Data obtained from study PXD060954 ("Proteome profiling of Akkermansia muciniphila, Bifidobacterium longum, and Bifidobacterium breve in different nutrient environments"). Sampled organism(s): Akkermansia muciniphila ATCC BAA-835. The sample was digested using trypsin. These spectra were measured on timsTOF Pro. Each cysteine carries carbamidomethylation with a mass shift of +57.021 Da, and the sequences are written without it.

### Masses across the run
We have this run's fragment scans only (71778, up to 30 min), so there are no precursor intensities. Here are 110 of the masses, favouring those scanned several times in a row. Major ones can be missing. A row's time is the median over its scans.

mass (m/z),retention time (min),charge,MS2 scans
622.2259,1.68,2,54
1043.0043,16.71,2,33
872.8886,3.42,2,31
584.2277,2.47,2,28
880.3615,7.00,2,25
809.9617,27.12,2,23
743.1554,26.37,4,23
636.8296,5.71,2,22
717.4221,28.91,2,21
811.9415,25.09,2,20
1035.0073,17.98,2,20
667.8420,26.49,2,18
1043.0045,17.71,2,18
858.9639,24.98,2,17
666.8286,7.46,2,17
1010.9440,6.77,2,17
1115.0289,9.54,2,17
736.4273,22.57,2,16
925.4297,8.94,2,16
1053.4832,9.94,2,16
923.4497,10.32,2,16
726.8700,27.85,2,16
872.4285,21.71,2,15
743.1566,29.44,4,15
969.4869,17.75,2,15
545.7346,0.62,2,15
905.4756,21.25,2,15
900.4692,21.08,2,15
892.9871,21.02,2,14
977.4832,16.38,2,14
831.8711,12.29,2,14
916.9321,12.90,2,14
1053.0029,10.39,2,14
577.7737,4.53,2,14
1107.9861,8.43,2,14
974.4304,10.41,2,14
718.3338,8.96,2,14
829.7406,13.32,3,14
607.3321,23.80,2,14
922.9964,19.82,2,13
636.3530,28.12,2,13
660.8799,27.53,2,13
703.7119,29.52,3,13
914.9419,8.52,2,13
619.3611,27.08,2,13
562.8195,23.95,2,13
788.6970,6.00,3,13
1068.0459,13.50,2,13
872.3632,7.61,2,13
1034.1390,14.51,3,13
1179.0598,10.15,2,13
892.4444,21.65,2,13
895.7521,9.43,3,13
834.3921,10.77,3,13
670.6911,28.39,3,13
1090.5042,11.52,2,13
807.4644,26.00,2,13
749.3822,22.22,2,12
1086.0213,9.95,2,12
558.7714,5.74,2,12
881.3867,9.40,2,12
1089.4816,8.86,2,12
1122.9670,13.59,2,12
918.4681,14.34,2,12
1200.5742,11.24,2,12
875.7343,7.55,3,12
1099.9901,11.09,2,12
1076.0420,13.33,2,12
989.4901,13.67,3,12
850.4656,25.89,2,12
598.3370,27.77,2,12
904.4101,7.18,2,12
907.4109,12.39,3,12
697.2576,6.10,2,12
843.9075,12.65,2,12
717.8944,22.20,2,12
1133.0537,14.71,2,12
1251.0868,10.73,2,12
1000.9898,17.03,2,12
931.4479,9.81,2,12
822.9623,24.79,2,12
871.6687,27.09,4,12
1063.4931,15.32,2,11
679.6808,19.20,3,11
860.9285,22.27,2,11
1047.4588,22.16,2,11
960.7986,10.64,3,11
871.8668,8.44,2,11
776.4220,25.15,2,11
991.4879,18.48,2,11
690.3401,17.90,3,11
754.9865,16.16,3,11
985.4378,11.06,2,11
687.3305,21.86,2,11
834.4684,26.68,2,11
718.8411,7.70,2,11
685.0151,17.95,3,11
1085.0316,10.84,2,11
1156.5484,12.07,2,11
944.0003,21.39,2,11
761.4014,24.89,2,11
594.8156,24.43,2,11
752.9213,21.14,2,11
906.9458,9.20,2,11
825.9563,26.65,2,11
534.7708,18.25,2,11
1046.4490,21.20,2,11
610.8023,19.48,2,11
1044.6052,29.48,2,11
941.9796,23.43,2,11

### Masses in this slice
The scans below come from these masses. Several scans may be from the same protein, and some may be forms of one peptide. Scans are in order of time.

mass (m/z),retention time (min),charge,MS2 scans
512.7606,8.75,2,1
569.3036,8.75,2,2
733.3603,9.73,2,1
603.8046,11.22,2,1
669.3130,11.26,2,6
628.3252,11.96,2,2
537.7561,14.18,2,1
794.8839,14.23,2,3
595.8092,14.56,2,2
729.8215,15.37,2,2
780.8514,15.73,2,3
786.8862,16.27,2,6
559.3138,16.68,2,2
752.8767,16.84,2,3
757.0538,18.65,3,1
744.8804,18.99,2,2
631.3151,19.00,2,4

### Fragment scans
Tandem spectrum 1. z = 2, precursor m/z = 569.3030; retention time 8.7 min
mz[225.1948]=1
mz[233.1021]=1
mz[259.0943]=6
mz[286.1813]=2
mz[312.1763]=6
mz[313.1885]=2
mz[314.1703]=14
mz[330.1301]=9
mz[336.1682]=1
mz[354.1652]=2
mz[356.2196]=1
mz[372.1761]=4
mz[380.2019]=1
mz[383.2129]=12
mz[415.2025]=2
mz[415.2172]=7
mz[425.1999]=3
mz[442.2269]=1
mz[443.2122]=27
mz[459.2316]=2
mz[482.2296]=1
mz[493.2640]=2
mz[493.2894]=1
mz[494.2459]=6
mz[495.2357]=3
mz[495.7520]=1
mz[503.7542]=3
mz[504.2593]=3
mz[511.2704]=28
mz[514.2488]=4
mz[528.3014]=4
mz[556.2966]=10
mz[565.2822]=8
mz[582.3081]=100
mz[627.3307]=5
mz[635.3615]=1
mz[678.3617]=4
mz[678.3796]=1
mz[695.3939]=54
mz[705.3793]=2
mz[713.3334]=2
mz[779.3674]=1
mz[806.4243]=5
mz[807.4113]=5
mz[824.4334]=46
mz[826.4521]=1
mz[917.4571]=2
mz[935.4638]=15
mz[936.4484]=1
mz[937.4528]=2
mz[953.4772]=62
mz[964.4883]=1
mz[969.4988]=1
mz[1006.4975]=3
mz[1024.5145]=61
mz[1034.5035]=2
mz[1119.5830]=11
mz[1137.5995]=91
Suggested sequence: IAEEIAQAHR [99%]
From: Uridylate kinase (pyrH, B2UKM0)
Peaks accounted for:
| m/z | ion |
|---|---|
| 582.3081 | y5 |
| 1137.5995 | precursor |
| 953.4772 | y8 |
| 1024.5145 | y9 |
| 695.3939 | y6 |
| 824.4334 | y7 |
| 511.2704 | y4 |
| 443.2122 | b4 |
| 935.4638 | y8-H2O |
| 314.1703 | b3 |
| 383.2129 | y3 |
| 556.2966 | b5 |
| 330.1301 | internal-AEE |
| 565.2822 | y5-NH3 |
| 415.2172 | a4 |
| 312.1763 | y2 |
| 494.2459 | y4-NH3 |
| 807.4113 | y7-NH3 |
| 627.3307 | b6 |
| 806.4243 | y7-H2O |
| 678.3617 | y6-NH3 |
| 372.1761 | internal-EEI |
| 528.3014 | a5 |
| 425.1999 | b4-H2O |
| 1006.4975 | y9-H2O |
| 504.2593 | y9-H2O^2 iso1 |
| 503.7542 | y9-H2O^2 |
| 493.2640 | y4-H2O |
| 313.1885 | internal-IAQ |
| 354.1652 | internal-EEI-H2O |
| 936.4484 | y8-NH3 |
| 442.2269 | internal-EIAQ |

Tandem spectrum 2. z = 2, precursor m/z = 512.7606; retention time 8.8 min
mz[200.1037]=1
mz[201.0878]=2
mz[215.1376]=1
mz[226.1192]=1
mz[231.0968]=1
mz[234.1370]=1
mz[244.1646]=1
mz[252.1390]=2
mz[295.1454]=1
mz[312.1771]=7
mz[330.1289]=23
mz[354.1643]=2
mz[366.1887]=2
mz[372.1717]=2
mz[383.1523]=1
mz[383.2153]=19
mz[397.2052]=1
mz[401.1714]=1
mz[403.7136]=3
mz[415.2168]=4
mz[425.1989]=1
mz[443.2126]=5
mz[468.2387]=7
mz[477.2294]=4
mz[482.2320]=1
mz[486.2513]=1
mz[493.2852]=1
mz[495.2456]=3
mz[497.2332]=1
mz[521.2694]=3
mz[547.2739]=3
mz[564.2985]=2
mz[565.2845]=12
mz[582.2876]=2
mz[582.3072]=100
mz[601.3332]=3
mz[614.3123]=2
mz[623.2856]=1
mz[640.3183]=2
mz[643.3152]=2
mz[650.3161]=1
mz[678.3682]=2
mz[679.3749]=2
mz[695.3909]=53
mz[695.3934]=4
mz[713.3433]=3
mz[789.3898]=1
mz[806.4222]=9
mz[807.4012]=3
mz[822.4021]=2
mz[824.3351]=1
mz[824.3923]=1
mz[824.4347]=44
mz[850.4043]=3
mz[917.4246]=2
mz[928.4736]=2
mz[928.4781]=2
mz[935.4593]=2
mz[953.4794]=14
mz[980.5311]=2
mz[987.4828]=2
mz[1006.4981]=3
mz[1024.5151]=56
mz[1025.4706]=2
Compared with scan 1, this peptide measures about 113.08 Da lighter. The peaks in common include scan 1's y2, y3, y5, y6, y7 and y8. Moved by the same mass: scan 1's b3 to 201.0878 (b2 here), b4 to 330.1289 (b3 here), b5 to 443.2126 (b4 here).
Suggested sequence: AEEIAQAHR [99%]
From: Uridylate kinase (pyrH, B2UKM0)
Peaks accounted for:
| m/z | ion |
|---|---|
| 582.3072 | y5 |
| 1024.5151 | precursor |
| 824.4347 | y7 |
| 330.1289 | b3 |
| 383.2153 | y3 |
| 953.4794 | y8 |
| 565.2845 | y5-NH3 |
| 806.4222 | y7-H2O |
| 468.2387 | y8-H2O^2 |
| 312.1771 | y2 |
| 443.2126 | b4 |
| 695.3934 | y6 |
| 415.2168 | a4 |
| 403.7136 | y7-H2O^2 |
| 850.4043 | b8 |
| 713.3433 | b7 |
| 807.4012 | y7-NH3 |
| 935.4593 | y8-H2O |
| 201.0878 | b2 |
| 366.1887 | y3-NH3 |
| 678.3682 | y6-NH3 |
| 425.1989 | b4-H2O |
| 200.1037 | internal-AQ |

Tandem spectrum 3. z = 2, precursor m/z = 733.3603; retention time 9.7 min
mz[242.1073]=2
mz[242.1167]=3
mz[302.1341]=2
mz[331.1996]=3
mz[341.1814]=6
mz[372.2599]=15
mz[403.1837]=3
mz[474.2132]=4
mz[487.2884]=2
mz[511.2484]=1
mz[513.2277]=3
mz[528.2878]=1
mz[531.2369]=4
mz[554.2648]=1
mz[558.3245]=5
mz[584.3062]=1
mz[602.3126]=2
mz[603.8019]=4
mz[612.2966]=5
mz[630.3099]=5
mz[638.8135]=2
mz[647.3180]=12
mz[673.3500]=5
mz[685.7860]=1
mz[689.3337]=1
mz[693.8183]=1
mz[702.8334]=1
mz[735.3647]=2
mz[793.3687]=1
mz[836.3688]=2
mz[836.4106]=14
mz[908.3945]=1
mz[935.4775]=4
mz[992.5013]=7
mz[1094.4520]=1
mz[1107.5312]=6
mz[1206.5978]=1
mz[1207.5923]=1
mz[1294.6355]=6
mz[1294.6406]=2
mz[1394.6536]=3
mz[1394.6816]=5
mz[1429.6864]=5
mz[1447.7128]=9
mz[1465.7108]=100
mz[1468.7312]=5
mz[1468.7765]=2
Suggested sequence: ATSVDGVYDADPKK [99%]
From: Uridylate kinase (pyrH, B2UKM0)
Peaks accounted for:
| m/z | ion |
|---|---|
| 1465.7108 | precursor |
| 372.2599 | y3 |
| 836.4106 | y7 |
| 647.3180 | y12^2 |
| 992.5013 | y9 |
| 1107.5312 | y10 |
| 341.1814 | b4-H2O |
| 630.3099 | b7 |
| 673.3500 | y6 |
| 558.3245 | y5 |
| 612.2966 | b7-H2O |
| 1394.6816 | y13 |
| 603.8019 | y11^2 |
| 474.2132 | b5 |
| 531.2369 | b6 |
| 935.4775 | y8 |
| 242.1167 | b3-H2O |
| 403.1837 | internal-TSVD |
| 513.2277 | b6-H2O |
| 302.1341 | internal-SVD |
| 638.8135 | y12-NH3^2 |
| 487.2884 | y4 |
| 602.3126 | a7 |
| 793.3687 | b8 |
| 1207.5923 | y11 iso1 |
| 689.3337 | y13-NH3^2 |
| 908.3945 | b9 |
| 1094.4520 | b11 |
| 554.2648 | y10^2 |
| 1206.5978 | y11 |

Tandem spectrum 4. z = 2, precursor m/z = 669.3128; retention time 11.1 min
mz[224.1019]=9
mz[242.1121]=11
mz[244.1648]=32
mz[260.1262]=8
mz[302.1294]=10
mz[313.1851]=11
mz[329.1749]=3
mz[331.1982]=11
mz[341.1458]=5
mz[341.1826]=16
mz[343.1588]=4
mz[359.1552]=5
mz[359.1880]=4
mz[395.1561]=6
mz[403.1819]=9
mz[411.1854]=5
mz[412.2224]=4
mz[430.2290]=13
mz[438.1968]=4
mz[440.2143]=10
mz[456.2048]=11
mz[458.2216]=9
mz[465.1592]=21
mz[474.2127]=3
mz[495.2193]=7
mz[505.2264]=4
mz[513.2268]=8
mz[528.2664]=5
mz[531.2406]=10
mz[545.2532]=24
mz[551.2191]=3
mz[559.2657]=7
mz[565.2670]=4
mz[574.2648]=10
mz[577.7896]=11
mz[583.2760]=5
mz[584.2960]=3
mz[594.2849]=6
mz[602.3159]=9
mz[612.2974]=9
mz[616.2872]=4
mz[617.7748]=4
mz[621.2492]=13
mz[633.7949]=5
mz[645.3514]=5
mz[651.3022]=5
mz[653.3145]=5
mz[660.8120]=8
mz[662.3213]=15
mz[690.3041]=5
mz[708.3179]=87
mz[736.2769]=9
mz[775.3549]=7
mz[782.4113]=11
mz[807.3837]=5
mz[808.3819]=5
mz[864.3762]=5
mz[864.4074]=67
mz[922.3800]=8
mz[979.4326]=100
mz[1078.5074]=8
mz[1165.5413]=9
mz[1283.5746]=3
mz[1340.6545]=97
Against scan 3, the neutral mass is about 128.10 Da lighter. Recurring here: that scan's b5 and b6. Shifted by that mass: scan 3's y3 to 244.1648 (y2 here), y5 to 430.2290 (y4 here), y6 to 545.2532 (y5 here), y7 to 708.3179 (y6 here), y8 to 807.3837 (y7 here).
Suggested sequence: ATSVDGVYDADPK [99%]
From: Uridylate kinase (pyrH, B2UKM0)
Peaks accounted for:
| m/z | ion |
|---|---|
| 979.4326 | b10 |
| 708.3179 | y6 |
| 864.4074 | y8 |
| 244.1648 | y2 |
| 545.2532 | y5 |
| 465.1592 | internal-YDAD |
| 341.1826 | b4-H2O |
| 430.2290 | y4 |
| 242.1121 | b3-H2O |
| 331.1982 | a4 |
| 456.2048 | b5-H2O |
| 574.2648 | y11-H2O^2 |
| 531.2406 | b6 |
| 612.2974 | b7-H2O |
| 1165.5413 | y11 |
| 403.1819 | internal-TSVD |
| 260.1262 | b3 |
| 513.2268 | b6-H2O |
| 1078.5074 | y10 |
| 660.8120 | precursor-NH3^2 |
| 775.3549 | b8-H2O |
| 359.1552 | internal-SVDG |
| 690.3041 | y6-H2O |
| 807.3837 | y7 |
| 633.7949 | y12^2 |
| 583.2760 | y11^2 |
| 359.1880 | b4 |
| 412.2224 | y4-H2O |
| 474.2127 | b5 |

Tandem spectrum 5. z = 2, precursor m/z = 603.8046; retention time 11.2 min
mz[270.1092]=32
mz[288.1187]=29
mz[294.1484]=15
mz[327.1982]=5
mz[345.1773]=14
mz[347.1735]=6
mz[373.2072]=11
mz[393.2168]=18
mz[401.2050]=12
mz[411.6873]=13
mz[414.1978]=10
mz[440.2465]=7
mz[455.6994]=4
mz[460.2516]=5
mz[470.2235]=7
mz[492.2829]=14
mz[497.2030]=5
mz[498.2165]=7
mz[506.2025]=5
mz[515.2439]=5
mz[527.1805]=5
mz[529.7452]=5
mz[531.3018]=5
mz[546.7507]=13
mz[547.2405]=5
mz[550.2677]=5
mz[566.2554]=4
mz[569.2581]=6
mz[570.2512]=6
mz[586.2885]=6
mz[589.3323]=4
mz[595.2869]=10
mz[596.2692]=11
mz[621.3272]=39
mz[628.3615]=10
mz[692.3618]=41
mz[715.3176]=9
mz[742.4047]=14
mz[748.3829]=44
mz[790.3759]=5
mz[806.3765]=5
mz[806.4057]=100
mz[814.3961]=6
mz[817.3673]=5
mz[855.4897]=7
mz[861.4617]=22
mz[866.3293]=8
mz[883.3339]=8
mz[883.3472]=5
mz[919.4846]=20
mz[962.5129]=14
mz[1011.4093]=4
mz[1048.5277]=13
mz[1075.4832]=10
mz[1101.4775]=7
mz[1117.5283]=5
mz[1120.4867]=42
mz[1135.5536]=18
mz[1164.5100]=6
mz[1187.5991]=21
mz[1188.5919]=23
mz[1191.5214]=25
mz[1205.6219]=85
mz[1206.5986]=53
Suggested sequence: ASEINAEVVM[+15.9949]K [99%]
From: Uridylate kinase (pyrH, B2UKM0)
Peaks accounted for:
| m/z | ion |
|---|---|
| 806.4057 | y7 |
| 1206.5986 | precursor |
| 692.3618 | y6 |
| 621.3272 | y5 |
| 270.1092 | b3-H2O |
| 288.1187 | b3 |
| 919.4846 | y8 |
| 1135.5536 | y10 |
| 393.2168 | y3 |
| 294.1484 | y2 |
| 742.4047 | y7-CH4SO |
| 492.2829 | y4 |
| 1048.5277 | y9 |
| 401.2050 | b4 |
| 373.2072 | a4 |
| 595.2869 | precursor-NH3^2 |
| 628.3615 | y6-CH4SO |
| 414.1978 | internal-NAEV |
| 715.3176 | b7 |
| 498.2165 | b5-NH3 |
| 855.4897 | y8-CH4SO |
| 586.2885 | b6 |
| 569.2581 | b6-NH3 |
| 814.3961 | b8 |
| 460.2516 | y8^2 |
| 515.2439 | b5 |

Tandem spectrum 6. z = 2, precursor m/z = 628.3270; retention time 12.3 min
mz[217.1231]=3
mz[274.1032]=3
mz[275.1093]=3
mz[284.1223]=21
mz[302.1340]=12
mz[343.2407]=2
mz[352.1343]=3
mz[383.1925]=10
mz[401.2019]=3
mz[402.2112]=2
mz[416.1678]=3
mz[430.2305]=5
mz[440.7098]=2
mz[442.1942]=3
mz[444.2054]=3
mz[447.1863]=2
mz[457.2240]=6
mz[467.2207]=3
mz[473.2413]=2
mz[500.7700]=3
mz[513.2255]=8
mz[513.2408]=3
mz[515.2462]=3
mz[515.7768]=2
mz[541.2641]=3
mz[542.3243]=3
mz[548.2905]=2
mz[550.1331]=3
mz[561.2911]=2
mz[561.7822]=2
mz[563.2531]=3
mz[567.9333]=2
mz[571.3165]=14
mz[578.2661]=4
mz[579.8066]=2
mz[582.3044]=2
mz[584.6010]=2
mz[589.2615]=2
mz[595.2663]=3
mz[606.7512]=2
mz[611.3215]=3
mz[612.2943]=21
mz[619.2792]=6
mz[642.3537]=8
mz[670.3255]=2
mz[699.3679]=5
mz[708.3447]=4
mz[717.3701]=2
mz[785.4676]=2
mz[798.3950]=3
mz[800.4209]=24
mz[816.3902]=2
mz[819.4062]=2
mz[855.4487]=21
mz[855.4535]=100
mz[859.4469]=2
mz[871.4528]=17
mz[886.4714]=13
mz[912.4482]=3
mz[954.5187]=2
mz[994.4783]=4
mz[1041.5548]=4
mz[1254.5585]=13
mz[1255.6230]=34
Suggested sequence: DVSVPSEQAVPK [90%]
From: Lipoprotein (Amuc_1217, B2URF7)
Peaks accounted for:
| m/z | ion |
|---|---|
| 855.4535 | y8 |
| 612.2943 | internal-PSEQAV |
| 284.1223 | b3-H2O |
| 302.1340 | b3 |
| 383.1925 | b4-H2O |
| 513.2255 | internal-PSEQA |
| 1041.5548 | y10 |
| 994.4783 | b10-H2O |
| 542.3243 | y5 |
| 401.2019 | b4 |
| 442.1942 | internal-PSEQ |
| 954.5187 | y9 |
Looks chimeric with: TGDLATGAPGEIR [z=2] - b3 274.1032, y5 571.3165, y6 642.3537, y8 800.4209

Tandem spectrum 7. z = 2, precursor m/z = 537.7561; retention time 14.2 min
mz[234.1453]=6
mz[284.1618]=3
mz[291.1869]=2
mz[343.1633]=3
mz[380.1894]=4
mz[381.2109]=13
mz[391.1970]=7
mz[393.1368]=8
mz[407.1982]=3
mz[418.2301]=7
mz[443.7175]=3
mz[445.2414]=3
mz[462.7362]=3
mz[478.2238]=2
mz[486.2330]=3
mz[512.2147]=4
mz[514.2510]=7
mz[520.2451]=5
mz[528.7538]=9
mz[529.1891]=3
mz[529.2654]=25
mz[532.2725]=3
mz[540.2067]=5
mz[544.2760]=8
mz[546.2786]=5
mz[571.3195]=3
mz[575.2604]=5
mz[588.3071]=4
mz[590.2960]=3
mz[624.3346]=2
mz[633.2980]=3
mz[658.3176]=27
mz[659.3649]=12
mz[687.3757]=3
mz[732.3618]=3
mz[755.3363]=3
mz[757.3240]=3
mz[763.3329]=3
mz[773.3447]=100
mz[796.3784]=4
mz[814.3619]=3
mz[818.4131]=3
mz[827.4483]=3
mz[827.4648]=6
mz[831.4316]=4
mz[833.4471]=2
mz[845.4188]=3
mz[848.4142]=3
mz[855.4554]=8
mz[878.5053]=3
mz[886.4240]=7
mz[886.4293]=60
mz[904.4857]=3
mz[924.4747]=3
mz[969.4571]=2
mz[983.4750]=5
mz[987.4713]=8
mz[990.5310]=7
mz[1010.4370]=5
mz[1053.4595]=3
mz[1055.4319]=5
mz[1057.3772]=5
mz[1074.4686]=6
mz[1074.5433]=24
Suggested sequence: STIDNYFSK [99%]
From: Uncharacterized protein (Amuc_1663, B2UM37)
Peaks accounted for:
| m/z | ion |
|---|---|
| 773.3447 | y6 |
| 886.4293 | y7 |
| 658.3176 | y5 |
| 381.2109 | y3 |
| 528.7538 | precursor-H2O^2 |
| 544.2760 | y4 |
| 393.1368 | internal-DNY |
| 987.4713 | y8 |
| 234.1453 | y2 |
| 540.2067 | internal-DNYF |
| 512.2147 | internal-NYFS |
| 443.7175 | y7^2 |
| 284.1618 | b3-H2O |
| 343.1633 | internal-IDN |
| 755.3363 | y6-H2O |
| 969.4571 | y8-H2O |

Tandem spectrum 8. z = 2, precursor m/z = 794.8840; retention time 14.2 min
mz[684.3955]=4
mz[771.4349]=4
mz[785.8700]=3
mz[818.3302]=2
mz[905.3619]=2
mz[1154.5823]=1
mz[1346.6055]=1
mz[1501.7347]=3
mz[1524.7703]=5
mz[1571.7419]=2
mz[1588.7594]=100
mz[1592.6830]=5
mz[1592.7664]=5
Suggested sequence: SPGSM[+15.9949]DNISPEIVAR [60%] or anything else [40%]
From: Uridylate kinase (pyrH, B2UKM0), if the peptide is right
Peaks accounted for:
| m/z | ion |
|---|---|
| 1588.7594 | precursor |
| 684.3955 | y6 |
| 771.4349 | y7 |
| 1501.7347 | y14 |
| 785.8700 | precursor-H2O^2 |
| 818.3302 | b8 |
| 905.3619 | b9 |

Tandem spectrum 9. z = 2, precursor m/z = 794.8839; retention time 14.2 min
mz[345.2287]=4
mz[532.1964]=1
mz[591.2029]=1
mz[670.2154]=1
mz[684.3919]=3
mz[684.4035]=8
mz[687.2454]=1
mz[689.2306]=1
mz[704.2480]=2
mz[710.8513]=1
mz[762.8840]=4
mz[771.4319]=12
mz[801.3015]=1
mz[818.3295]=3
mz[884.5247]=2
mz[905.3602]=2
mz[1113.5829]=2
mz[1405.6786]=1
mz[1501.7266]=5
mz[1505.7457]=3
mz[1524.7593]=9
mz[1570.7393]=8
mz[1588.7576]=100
Suggested sequence: SPGSM[+15.9949]DNISPEIVAR [99%]
From: Uridylate kinase (pyrH, B2UKM0)
Peaks accounted for:
| m/z | ion |
|---|---|
| 1588.7576 | precursor |
| 771.4319 | y7 |
| 684.4035 | y6 |
| 1501.7266 | y14 |
| 762.8840 | precursor-CH4SO^2 |
| 345.2287 | y3 |
| 818.3295 | b8 |
| 905.3602 | b9 |
| 884.5247 | y8 |
| 1113.5829 | y10 |
| 687.2454 | b7-H2O |
| 591.2029 | b6 |
| 801.3015 | b8-NH3 |

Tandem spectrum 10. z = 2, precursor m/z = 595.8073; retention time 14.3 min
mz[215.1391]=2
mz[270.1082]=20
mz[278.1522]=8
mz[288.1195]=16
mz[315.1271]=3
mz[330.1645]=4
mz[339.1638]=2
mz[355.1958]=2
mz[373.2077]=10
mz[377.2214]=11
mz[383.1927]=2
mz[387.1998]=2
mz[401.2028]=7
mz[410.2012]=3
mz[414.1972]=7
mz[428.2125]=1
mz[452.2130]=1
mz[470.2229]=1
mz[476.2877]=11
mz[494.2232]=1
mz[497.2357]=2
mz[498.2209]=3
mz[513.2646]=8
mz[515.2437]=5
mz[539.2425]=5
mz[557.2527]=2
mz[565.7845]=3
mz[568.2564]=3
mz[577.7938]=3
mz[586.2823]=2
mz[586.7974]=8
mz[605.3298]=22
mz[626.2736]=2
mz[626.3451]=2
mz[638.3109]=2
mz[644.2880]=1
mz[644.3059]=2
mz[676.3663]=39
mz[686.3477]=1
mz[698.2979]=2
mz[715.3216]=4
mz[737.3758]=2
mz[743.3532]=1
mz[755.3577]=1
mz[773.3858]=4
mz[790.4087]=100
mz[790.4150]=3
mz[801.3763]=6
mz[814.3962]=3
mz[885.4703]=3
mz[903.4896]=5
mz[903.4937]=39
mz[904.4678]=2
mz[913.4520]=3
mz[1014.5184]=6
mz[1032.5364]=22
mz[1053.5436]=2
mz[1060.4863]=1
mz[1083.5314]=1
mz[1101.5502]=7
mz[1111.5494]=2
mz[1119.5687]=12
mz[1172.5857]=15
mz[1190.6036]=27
Relative to scan 5, this peptide measures about 15.99 Da lighter. Recurring here: that scan's b3, b4, b5, b6, b7 and b8. Moved by the same mass: scan 5's y2 to 278.1522, y3 to 377.2214, y4 to 476.2877, y5 to 605.3298, y6 to 676.3663.
Suggested sequence: ASEINAEVVMK [99%]
From: Uridylate kinase (pyrH, B2UKM0)
Peaks accounted for:
| m/z | ion |
|---|---|
| 903.4937 | y8 |
| 676.3663 | y6 |
| 1190.6036 | precursor |
| 605.3298 | y5 |
| 1032.5364 | y9 |
| 270.1082 | b3-H2O |
| 288.1195 | b3 |
| 1119.5687 | y10 |
| 377.2214 | y3 |
| 476.2877 | y4 |
| 373.2077 | a4 |
| 278.1522 | y2 |
| 586.7974 | precursor-H2O^2 |
| 401.2028 | b4 |
| 1101.5502 | y10-H2O |
| 414.1972 | internal-NAEV |
| 1014.5184 | y9-H2O |
| 515.2437 | b5 |
| 330.1645 | internal-SEI |
| 773.3858 | y7-NH3 |
| 715.3216 | b7 |
| 315.1271 | internal-NAE |
| 913.4520 | b9 |
| 814.3962 | b8 |
| 790.4150 | y7 |
| 498.2209 | b5-NH3 |
| 885.4703 | a9 |
| 497.2357 | b5-H2O |
| 383.1927 | b4-H2O |
| 586.2823 | b6 |
| 698.2979 | b7-NH3 |
| 387.1998 | y7-NH3^2 |
| 428.2125 | internal-EINA |

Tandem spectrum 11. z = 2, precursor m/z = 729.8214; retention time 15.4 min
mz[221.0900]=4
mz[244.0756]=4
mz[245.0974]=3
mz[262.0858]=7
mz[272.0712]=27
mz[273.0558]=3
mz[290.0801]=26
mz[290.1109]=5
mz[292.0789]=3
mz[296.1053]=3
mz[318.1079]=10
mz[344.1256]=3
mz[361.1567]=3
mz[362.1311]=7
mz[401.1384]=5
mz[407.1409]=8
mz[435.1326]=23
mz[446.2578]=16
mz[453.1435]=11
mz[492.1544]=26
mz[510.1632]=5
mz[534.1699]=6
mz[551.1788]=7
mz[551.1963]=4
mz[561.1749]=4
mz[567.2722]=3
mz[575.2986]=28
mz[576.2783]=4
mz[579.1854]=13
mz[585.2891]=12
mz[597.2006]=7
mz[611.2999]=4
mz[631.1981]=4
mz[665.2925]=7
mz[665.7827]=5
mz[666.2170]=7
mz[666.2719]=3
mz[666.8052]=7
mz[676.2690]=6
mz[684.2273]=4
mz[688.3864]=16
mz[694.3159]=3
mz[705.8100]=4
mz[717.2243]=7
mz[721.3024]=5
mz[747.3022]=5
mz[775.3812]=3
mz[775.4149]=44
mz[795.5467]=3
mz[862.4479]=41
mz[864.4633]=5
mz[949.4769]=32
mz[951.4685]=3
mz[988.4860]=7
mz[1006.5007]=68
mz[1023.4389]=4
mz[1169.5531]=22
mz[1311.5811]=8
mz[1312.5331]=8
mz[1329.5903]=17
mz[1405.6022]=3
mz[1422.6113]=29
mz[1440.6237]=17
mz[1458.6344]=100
Suggested sequence: ECYGSSSLEDALK [99%]
From: Lipoprotein (Amuc_1217, B2URF7)
Peaks accounted for:
| m/z | ion |
|---|---|
| 1458.6344 | precursor |
| 1006.5007 | y10 |
| 775.4149 | y7 |
| 862.4479 | y8 |
| 949.4769 | y9 |
| 575.2986 | y5 |
| 272.0712 | b2-H2O |
| 492.1544 | b4-H2O |
| 290.0801 | b2 |
| 435.1326 | b3-H2O |
| 1169.5531 | y11 |
| 1329.5903 | y12 |
| 446.2578 | y4 |
| 688.3864 | y6 |
| 579.1854 | b5-H2O |
| 585.2891 | y11^2 |
| 453.1435 | b3 |
| 1312.5331 | b12 |
| 1311.5811 | y12-H2O |
| 597.2006 | b5 |
| 262.0858 | a2 |
| 988.4860 | y10-H2O |
| 665.2925 | y12^2 |
| 666.2170 | b6-H2O |
| 510.1632 | b4 |
| 721.3024 | precursor-NH3^2 |
| 576.2783 | y11-H2O^2 |
| 221.0900 | internal-YG |
| 684.2273 | b6 |

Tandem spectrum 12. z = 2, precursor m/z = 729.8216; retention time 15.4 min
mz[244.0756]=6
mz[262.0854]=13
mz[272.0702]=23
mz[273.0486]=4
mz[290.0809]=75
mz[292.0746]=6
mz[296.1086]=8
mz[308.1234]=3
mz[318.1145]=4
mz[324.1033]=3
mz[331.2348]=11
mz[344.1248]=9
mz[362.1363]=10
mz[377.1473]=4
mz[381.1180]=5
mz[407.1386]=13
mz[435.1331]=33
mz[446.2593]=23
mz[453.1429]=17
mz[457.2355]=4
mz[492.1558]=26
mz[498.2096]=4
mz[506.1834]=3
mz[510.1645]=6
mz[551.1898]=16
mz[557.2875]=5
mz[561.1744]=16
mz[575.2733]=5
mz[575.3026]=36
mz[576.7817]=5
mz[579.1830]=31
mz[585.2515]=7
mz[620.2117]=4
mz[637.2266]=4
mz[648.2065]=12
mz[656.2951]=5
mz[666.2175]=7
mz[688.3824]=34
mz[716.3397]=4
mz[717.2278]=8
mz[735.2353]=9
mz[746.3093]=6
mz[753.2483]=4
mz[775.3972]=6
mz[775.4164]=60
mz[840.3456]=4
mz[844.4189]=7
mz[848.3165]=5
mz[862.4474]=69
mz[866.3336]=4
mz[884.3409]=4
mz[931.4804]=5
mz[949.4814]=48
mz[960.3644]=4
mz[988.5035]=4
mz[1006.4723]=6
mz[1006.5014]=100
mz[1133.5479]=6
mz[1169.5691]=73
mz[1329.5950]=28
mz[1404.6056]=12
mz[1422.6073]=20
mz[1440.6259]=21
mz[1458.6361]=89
Same precursor as scan 11 and at about the same time. The peaks in common include scan 11's y5, y6, y7, y8, y9, y10, y11 and y12.
Suggested sequence: ECYGSSSLEDALK [99%]
From: Lipoprotein (Amuc_1217, B2URF7)
Peaks accounted for:
| m/z | ion |
|---|---|
| 1006.5014 | y10 |
| 1458.6361 | precursor |
| 290.0809 | b2 |
| 1169.5691 | y11 |
| 862.4474 | y8 |
| 775.4164 | y7 |
| 949.4814 | y9 |
| 575.3026 | y5 |
| 688.3824 | y6 |
| 435.1331 | b3-H2O |
| 579.1830 | b5-H2O |
| 1329.5950 | y12 |
| 492.1558 | b4-H2O |
| 446.2593 | y4 |
| 272.0702 | b2-H2O |
| 453.1429 | b3 |
| 262.0854 | a2 |
| 331.2348 | y3 |
| 666.2175 | b6-H2O |
| 510.1645 | b4 |
| 557.2875 | y5-H2O |
| 656.2951 | y12-H2O^2 |
| 866.3336 | b8-H2O |
| 753.2483 | b7-H2O |
| 884.3409 | b8 |
| 308.1234 | internal-YGS |

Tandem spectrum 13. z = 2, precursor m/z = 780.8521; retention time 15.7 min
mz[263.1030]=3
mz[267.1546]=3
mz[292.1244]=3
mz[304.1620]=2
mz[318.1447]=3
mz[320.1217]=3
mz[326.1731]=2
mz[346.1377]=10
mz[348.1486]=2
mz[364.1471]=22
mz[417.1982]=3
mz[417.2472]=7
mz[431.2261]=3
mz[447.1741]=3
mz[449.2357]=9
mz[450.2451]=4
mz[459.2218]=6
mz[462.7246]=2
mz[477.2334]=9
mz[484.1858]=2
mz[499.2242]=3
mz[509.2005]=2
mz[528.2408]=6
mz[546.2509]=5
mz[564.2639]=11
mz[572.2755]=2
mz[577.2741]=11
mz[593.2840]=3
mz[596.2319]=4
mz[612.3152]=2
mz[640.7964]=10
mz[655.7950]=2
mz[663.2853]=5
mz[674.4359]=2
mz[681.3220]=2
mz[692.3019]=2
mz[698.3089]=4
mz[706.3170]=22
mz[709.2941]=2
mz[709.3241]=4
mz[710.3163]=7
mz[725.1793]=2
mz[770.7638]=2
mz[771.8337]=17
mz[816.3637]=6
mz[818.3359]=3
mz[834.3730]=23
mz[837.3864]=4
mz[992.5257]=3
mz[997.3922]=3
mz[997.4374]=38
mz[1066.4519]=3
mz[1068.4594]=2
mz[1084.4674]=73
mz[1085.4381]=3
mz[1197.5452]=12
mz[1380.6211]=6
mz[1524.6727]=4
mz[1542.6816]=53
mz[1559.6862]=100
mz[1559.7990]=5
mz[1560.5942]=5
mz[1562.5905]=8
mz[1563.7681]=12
Suggested sequence: FDTISYQECLER [99%]
From: Uridylate kinase (pyrH, B2UKM0)
Peaks accounted for:
| m/z | ion |
|---|---|
| 1084.4674 | y8 |
| 997.4374 | y7 |
| 834.3730 | y6 |
| 364.1471 | b3 |
| 706.3170 | y5 |
| 1197.5452 | y9 |
| 577.2741 | y4 |
| 564.2639 | b5 |
| 346.1377 | b3-H2O |
| 640.7964 | y10-H2O^2 |
| 449.2357 | a4 |
| 477.2334 | b4 |
| 417.2472 | y3 |
| 459.2218 | b4-H2O |
| 816.3637 | y6-H2O |
| 546.2509 | b5-H2O |
| 709.3241 | b6-H2O |
| 698.3089 | y11-H2O^2 |
| 263.1030 | b2 |
| 1066.4519 | y8-H2O |
| 499.2242 | y7^2 |
| 417.1982 | internal-DTIS |
| 304.1620 | y2 |

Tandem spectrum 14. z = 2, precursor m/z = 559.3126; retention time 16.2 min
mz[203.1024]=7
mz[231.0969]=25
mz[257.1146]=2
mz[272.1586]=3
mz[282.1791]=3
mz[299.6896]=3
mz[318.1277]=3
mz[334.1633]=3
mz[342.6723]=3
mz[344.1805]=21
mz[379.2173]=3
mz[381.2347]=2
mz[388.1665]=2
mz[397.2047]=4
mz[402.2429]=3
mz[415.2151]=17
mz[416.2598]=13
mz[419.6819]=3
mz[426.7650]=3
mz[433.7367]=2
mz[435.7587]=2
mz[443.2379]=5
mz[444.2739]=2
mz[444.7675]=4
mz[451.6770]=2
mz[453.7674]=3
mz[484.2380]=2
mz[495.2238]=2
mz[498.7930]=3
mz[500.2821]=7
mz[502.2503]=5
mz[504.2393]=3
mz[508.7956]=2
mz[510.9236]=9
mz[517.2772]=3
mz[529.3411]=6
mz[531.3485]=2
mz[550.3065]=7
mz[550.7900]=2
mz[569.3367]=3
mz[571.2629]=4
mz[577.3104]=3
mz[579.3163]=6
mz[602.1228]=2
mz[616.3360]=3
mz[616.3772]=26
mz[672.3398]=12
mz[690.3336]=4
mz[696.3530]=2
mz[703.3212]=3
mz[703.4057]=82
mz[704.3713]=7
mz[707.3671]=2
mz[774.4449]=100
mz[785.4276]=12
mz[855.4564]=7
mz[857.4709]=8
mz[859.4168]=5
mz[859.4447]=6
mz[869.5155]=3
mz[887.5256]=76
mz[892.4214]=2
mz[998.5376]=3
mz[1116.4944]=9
Suggested sequence: TELASSLGLAR [99%]
From: Uncharacterized protein (Amuc_1663, B2UM37)
Peaks accounted for:
| m/z | ion |
|---|---|
| 774.4449 | y8 |
| 703.4057 | y7 |
| 887.5256 | y9 |
| 616.3772 | y6 |
| 231.0969 | b2 |
| 344.1805 | b3 |
| 415.2151 | b4 |
| 416.2598 | y4 |
| 550.3065 | precursor-H2O^2 |
| 203.1024 | a2 |
| 500.2821 | y10-NH3^2 |
| 529.3411 | y5 |
| 502.2503 | b5 |
| 397.2047 | b4-H2O |
| 571.2629 | b6-H2O |
| 272.1586 | internal-LAS |
| 299.6896 | y6-H2O^2 |
| 869.5155 | y9-H2O |
| 379.2173 | y8-NH3^2 |
| 550.7900 | precursor-NH3^2 |
| 484.2380 | b5-H2O |
| 435.7587 | y9-NH3^2 |
| 444.2739 | y9^2 |
| 508.7956 | y10^2 |

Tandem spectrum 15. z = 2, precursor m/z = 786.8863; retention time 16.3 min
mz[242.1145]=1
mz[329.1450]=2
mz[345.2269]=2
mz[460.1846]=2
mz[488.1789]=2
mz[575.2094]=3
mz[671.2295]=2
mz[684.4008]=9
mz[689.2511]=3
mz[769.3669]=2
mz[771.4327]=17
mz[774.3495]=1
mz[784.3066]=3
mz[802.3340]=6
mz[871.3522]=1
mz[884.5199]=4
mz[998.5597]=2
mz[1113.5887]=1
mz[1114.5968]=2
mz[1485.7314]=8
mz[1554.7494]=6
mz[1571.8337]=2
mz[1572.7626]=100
Relative to scan 9, the neutral mass is about 16.00 Da lighter. Recurring here: scan 9's y3, y6, y7, y8 and y10. Shifted by that mass: scan 9's b6 to 575.2094, b8 to 802.3340, y14 to 1485.7314.
Suggested sequence: SPGSMDNISPEIVAR [99%]
From: Uridylate kinase (pyrH, B2UKM0)
Peaks accounted for:
| m/z | ion |
|---|---|
| 1572.7626 | precursor |
| 771.4327 | y7 |
| 684.4008 | y6 |
| 1485.7314 | y14 |
| 802.3340 | b8 |
| 884.5199 | y8 |
| 575.2094 | b6 |
| 689.2511 | b7 |
| 998.5597 | y9 |
| 329.1450 | b4 |
| 488.1789 | internal-PGSMD |
| 460.1846 | b5 |
| 345.2269 | y3 |
| 871.3522 | b9-H2O |
| 242.1145 | b3 |
| 1113.5887 | y10 |

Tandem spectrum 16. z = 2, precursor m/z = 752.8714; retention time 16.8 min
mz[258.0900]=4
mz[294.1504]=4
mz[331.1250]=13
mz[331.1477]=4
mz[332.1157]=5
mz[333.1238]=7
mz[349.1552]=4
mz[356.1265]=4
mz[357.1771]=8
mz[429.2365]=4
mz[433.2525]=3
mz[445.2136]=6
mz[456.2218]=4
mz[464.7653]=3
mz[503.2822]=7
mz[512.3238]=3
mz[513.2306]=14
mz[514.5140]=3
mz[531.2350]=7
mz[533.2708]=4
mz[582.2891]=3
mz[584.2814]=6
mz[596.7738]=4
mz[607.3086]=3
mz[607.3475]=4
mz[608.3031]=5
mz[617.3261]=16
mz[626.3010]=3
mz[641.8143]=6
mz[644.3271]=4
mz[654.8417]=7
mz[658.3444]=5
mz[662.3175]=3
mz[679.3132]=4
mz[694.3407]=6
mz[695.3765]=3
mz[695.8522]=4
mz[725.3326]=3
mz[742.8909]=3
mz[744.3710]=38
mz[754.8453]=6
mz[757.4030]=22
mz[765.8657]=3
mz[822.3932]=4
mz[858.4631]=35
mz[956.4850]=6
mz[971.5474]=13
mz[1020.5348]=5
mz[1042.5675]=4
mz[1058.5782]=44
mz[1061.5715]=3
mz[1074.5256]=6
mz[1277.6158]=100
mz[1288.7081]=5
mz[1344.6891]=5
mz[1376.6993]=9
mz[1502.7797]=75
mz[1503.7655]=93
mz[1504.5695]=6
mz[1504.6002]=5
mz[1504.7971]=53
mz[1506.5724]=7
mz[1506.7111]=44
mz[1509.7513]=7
Suggested sequence: AGVPCVVQSAIEM[+15.9949]K [90%]
From: Uridylate kinase (pyrH, B2UKM0)
Peaks accounted for:
| m/z | ion |
|---|---|
| 1277.6158 | y11 |
| 1376.6993 | y12 |
| 694.3407 | y6 |
| 584.2814 | b6 |
| 1020.5348 | y9 |
| 822.3932 | y7 |
| 294.1504 | y2 |
| 456.2218 | internal-VPCV |
| 607.3086 | y5 |
Looks chimeric with: SQDISLLQNEINK [z=2] - b3 331.1250, y4 503.2822, b5 531.2350, y5 617.3261, b7 757.4030, y7 858.4631, y8 971.5474, y9 1058.5782

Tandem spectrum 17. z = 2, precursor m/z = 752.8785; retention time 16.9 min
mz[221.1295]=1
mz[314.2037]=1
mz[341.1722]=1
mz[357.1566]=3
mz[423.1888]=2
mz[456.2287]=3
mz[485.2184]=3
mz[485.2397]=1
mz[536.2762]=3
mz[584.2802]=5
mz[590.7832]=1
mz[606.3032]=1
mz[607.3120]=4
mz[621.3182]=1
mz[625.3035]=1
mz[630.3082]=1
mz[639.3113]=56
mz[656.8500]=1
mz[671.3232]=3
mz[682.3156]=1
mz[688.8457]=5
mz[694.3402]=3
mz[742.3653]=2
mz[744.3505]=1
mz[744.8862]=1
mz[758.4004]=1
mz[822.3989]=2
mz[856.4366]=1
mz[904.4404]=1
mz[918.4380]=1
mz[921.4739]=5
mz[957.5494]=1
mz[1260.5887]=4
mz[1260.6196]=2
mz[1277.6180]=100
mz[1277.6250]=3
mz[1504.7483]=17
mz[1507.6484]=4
The same precursor as scan 16 and at about the same time. The peaks in common include that scan's b6, y5, y6, y7 and y11.
Suggested sequence: AGVPCVVQSAIEM[+15.9949]K [99%]
From: Uridylate kinase (pyrH, B2UKM0)
Peaks accounted for:
| m/z | ion |
|---|---|
| 639.3113 | y11^2 |
| 1504.7483 | precursor |
| 921.4739 | y8 |
| 584.2802 | b6 |
| 688.8457 | y12^2 |
| 607.3120 | y5 |
| 1260.5887 | y11-NH3 |
| 456.2287 | internal-VPCV |
| 536.2762 | y4 |
| 357.1566 | internal-VPC |
| 694.3402 | y6 |
| 1277.6250 | y11 |
| 485.2184 | b5 |
| 822.3989 | y7 |
| 423.1888 | y3 |
| 758.4004 | y7-CH4SO |
| 744.3505 | precursor-NH3^2 |
| 630.3082 | y11-H2O^2 |
| 590.7832 | y10^2 |
| 656.8500 | y12-CH4SO^2 |
| 904.4404 | y8-NH3 |

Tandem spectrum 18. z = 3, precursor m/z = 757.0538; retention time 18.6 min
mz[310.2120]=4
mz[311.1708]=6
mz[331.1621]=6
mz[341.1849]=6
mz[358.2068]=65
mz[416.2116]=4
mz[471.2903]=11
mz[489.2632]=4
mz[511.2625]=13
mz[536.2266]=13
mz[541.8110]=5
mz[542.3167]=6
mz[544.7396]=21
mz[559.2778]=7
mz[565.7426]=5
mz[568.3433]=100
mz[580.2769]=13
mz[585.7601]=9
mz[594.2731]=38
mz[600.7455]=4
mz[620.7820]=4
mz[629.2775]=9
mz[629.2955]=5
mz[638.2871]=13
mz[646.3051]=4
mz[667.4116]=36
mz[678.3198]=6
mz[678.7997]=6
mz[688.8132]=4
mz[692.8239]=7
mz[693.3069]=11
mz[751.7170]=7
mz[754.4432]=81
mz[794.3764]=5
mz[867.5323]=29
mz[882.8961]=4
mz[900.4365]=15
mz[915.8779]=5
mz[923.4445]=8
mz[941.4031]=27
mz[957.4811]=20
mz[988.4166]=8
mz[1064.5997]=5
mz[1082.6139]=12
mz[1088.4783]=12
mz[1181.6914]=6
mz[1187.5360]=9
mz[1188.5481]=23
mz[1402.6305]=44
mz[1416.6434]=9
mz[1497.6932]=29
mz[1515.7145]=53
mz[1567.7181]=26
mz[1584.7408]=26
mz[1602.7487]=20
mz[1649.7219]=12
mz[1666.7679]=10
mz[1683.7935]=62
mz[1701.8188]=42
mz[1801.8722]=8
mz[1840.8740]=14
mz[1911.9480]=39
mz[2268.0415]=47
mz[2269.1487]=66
Suggested sequence: GREPASNNDFVSQLSVPIPNK [99%]
From: Uncharacterized protein (Amuc_1663, B2UM37)
Peaks accounted for:
| m/z | ion |
|---|---|
| 568.3433 | y5 |
| 754.4432 | y7 |
| 2269.1487 | precursor |
| 358.2068 | y3 |
| 1683.7935 | b16-H2O |
| 1515.7145 | b14 |
| 1402.6305 | b13 |
| 1701.8188 | b16 |
| 1911.9480 | b18 |
| 594.2731 | b11^2 |
| 667.4116 | y6 |
| 867.5323 | y8 |
| 1497.6932 | b14-H2O |
| 941.4031 | b9 |
| 1584.7408 | b15-H2O |
| 544.7396 | b10^2 |
| 1602.7487 | b15 |
| 511.2625 | b5 |
| 580.2769 | b6-H2O |
| 536.2266 | b10-NH3^2 |
| 1082.6139 | y10 |
| 1088.4783 | b10 |
| 693.3069 | b13-NH3^2 |
| 471.2903 | y4 |
| 1187.5360 | b11 |
| 629.2775 | b12-NH3^2 |
| 585.7601 | b11-NH3^2 |
| 542.3167 | y10^2 iso1 |
| 1181.6914 | y11 |
| 341.1849 | y3-NH3 |
| 1064.5997 | y10-H2O |
| 541.8110 | y10^2 |
| 416.2116 | internal-SQLS |
| 310.2120 | internal-VPI |

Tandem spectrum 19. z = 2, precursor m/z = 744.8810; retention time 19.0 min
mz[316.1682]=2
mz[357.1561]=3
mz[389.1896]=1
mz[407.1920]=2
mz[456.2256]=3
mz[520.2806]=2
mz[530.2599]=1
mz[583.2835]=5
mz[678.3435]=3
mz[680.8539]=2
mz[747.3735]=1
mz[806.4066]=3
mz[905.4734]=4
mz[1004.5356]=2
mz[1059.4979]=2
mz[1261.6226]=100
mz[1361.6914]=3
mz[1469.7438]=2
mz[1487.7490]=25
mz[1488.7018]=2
Compared with scan 16, this peptide measures about 15.98 Da lighter. Moved by the same mass: scan 16's y6 to 678.3435, y7 to 806.4066, y9 to 1004.5356, y11 to 1261.6226.
Suggested sequence: AGVPCVVQSAIEMK [99%]
From: Uridylate kinase (pyrH, B2UKM0)
Peaks accounted for:
| m/z | ion |
|---|---|
| 1261.6226 | y11 |
| 905.4734 | y8 |
| 357.1561 | internal-VPC |
| 806.4066 | y7 |
| 678.3435 | y6 |
| 456.2256 | internal-VPCV |
| 1004.5356 | y9 |
| 680.8539 | y12^2 |
| 520.2806 | y4 |
| 407.1920 | y3 |
| 389.1896 | y3-H2O |

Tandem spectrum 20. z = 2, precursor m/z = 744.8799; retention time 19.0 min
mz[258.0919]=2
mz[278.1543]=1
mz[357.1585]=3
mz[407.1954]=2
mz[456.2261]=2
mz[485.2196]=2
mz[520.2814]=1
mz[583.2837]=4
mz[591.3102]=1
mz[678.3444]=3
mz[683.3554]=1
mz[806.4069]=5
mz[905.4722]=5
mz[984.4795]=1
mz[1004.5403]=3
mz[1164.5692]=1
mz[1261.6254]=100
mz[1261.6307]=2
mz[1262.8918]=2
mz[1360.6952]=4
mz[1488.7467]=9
The same precursor as scan 19 and at about the same time. Recurring here: that scan's y3, y4, y6, y7, y8, y9 and y11.
Suggested sequence: AGVPCVVQSAIEMK [99%]
From: Uridylate kinase (pyrH, B2UKM0)
Peaks accounted for:
| m/z | ion |
|---|---|
| 1261.6254 | y11 |
| 1488.7467 | precursor |
| 905.4722 | y8 |
| 806.4069 | y7 |
| 1360.6952 | y12 |
| 1004.5403 | y9 |
| 678.3444 | y6 |
| 357.1585 | internal-VPC |
| 456.2261 | internal-VPCV |
| 485.2196 | b5 |
| 407.1954 | y3 |
| 258.0919 | internal-PC |
| 591.3102 | y5 |
| 683.3554 | b7 |
| 278.1543 | y2 |
| 520.2814 | y4 |
| 1164.5692 | y10 |

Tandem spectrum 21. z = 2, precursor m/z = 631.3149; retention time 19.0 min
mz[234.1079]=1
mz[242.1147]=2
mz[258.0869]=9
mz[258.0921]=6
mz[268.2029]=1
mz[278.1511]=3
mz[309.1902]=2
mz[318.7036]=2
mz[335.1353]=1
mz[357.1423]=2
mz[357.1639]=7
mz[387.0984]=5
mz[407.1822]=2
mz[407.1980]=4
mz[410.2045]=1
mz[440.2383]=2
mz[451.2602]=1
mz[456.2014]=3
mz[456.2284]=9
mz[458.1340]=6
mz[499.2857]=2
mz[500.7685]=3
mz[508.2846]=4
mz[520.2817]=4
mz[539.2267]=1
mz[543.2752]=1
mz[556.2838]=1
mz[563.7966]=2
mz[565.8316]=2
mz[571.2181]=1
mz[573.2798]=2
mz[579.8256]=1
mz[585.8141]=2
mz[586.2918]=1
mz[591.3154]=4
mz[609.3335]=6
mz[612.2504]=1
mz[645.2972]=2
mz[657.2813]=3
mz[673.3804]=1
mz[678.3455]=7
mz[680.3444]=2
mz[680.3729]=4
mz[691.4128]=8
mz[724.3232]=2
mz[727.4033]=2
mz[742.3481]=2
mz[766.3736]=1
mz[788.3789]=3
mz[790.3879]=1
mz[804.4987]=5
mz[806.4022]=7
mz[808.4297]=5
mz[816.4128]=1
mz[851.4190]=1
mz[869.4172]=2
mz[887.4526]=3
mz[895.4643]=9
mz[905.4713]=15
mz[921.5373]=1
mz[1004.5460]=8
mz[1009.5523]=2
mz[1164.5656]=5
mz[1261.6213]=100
Compared with scan 20, this peptide measures about 227.13 Da lighter. The peaks in common include that scan's y3, y4, y5, y6, y7, y8, y9 and y10. Shifted by that mass: scan 20's b5 to 258.0921 (b2 here), b7 to 456.2284 (b4 here).
Suggested sequence: PCVVQSAIEMK [99%]
From: Uridylate kinase (pyrH, B2UKM0)
Peaks accounted for:
| m/z | ion |
|---|---|
| 1261.6213 | precursor |
| 905.4713 | y8 |
| 456.2284 | b4 |
| 1004.5460 | y9 |
| 357.1639 | b3 |
| 806.4022 | y7 |
| 678.3455 | y6 |
| 258.0921 | b2 |
| 1164.5656 | y10 |
| 591.3154 | y5 |
| 520.2817 | y4 |
| 407.1980 | y3 |
| 887.4526 | y8-H2O |
| 278.1511 | y2 |
| 742.3481 | b7 |

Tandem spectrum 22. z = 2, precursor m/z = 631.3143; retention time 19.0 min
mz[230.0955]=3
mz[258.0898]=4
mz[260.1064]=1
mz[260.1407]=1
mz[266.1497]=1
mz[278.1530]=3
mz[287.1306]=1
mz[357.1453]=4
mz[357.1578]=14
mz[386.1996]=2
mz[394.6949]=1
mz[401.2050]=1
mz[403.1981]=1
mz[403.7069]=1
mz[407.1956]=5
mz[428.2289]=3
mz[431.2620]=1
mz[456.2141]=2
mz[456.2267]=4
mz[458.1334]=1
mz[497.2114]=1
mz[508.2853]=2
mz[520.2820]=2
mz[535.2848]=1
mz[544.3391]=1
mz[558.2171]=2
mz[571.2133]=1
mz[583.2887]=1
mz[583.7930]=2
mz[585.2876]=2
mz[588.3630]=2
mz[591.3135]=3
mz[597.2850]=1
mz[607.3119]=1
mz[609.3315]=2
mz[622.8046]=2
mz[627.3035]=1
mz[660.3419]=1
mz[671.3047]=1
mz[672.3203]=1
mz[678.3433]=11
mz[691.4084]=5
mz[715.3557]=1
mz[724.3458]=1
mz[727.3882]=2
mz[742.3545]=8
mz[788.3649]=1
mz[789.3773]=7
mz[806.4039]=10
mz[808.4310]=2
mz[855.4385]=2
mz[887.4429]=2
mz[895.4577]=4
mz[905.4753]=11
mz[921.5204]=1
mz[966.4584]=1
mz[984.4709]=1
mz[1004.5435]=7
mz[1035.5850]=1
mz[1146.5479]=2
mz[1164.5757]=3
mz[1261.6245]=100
The same precursor as scan 21 and at about the same time. Shared peaks include scan 21's y3, y4, y5, y6, y7, y8, y9 and y10.
Suggested sequence: PCVVQSAIEMK [99%]
From: Uridylate kinase (pyrH, B2UKM0)
Peaks accounted for:
| m/z | ion |
|---|---|
| 1261.6245 | precursor |
| 357.1578 | b3 |
| 678.3433 | y6 |
| 905.4753 | y8 |
| 806.4039 | y7 |
| 742.3545 | b7 |
| 1004.5435 | y9 |
| 789.3773 | y7-NH3 |
| 407.1956 | y3 |
| 258.0898 | b2 |
| 456.2267 | b4 |
| 1164.5757 | y10 |
| 278.1530 | y2 |
| 591.3135 | y5 |
| 230.0955 | a2 |
| 428.2289 | a4 |
| 520.2820 | y4 |
| 386.1996 | internal-VQSA |
| 622.8046 | precursor-NH3^2 |
| 855.4385 | b8 |
| 401.2050 | internal-SAIE |
| 660.3419 | y6-H2O |
| 260.1064 | internal-CV |
| 984.4709 | b9 |
| 260.1407 | y2-H2O |
| 966.4584 | b9-H2O |
| 724.3458 | b7-H2O |
| 403.7069 | y7^2 |

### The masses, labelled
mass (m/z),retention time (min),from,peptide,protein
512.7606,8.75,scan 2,AEEIAQAHR,pyrH
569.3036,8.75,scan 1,IAEEIAQAHR,pyrH
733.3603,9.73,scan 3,ATSVDGVYDADPKK,pyrH
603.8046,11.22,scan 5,ASEINAEVVM[+15.9949]K,pyrH
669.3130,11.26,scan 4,ATSVDGVYDADPK,pyrH
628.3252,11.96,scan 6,DVSVPSEQAVPK,Lipoprotein (B2URF7)
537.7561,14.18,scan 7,STIDNYFSK,Uncharacterized protein (B2UM37)
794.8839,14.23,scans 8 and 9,SPGSM[+15.9949]DNISPEIVAR,pyrH
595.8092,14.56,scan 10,ASEINAEVVMK,pyrH
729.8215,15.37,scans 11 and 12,ECYGSSSLEDALK,Lipoprotein (B2URF7)
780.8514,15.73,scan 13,FDTISYQECLER,pyrH
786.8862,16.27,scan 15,SPGSMDNISPEIVAR,pyrH
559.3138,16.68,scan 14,TELASSLGLAR,Uncharacterized protein (B2UM37)
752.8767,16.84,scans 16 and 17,AGVPCVVQSAIEM[+15.9949]K,pyrH
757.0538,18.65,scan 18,GREPASNNDFVSQLSVPIPNK,Uncharacterized protein (B2UM37)
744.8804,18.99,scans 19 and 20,AGVPCVVQSAIEMK,pyrH
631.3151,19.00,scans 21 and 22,PCVVQSAIEMK,pyrH

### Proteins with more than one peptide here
- Scans 1, 2, 3, 4, 5, 9, 10, 13, 15, 16, 17, 19, 20, 21 and 22: 9 peptides of Uridylate kinase (pyrH, B2UKM0). These scans cover residues 23-47, 99-112, 154-178 and 185-196 of its 241 residues. Scan 8 may belong here too.
- Scans 6, 11 and 12: 2 peptides of Lipoprotein (Amuc_1217, B2URF7). These scans cover residues 32-43 and 99-111 of its 138 residues.
- Scans 7, 14 and 18: 3 peptides of Uncharacterized protein (Amuc_1663, B2UM37). These scans cover residues 24-43 and 60-80 of its 118 residues.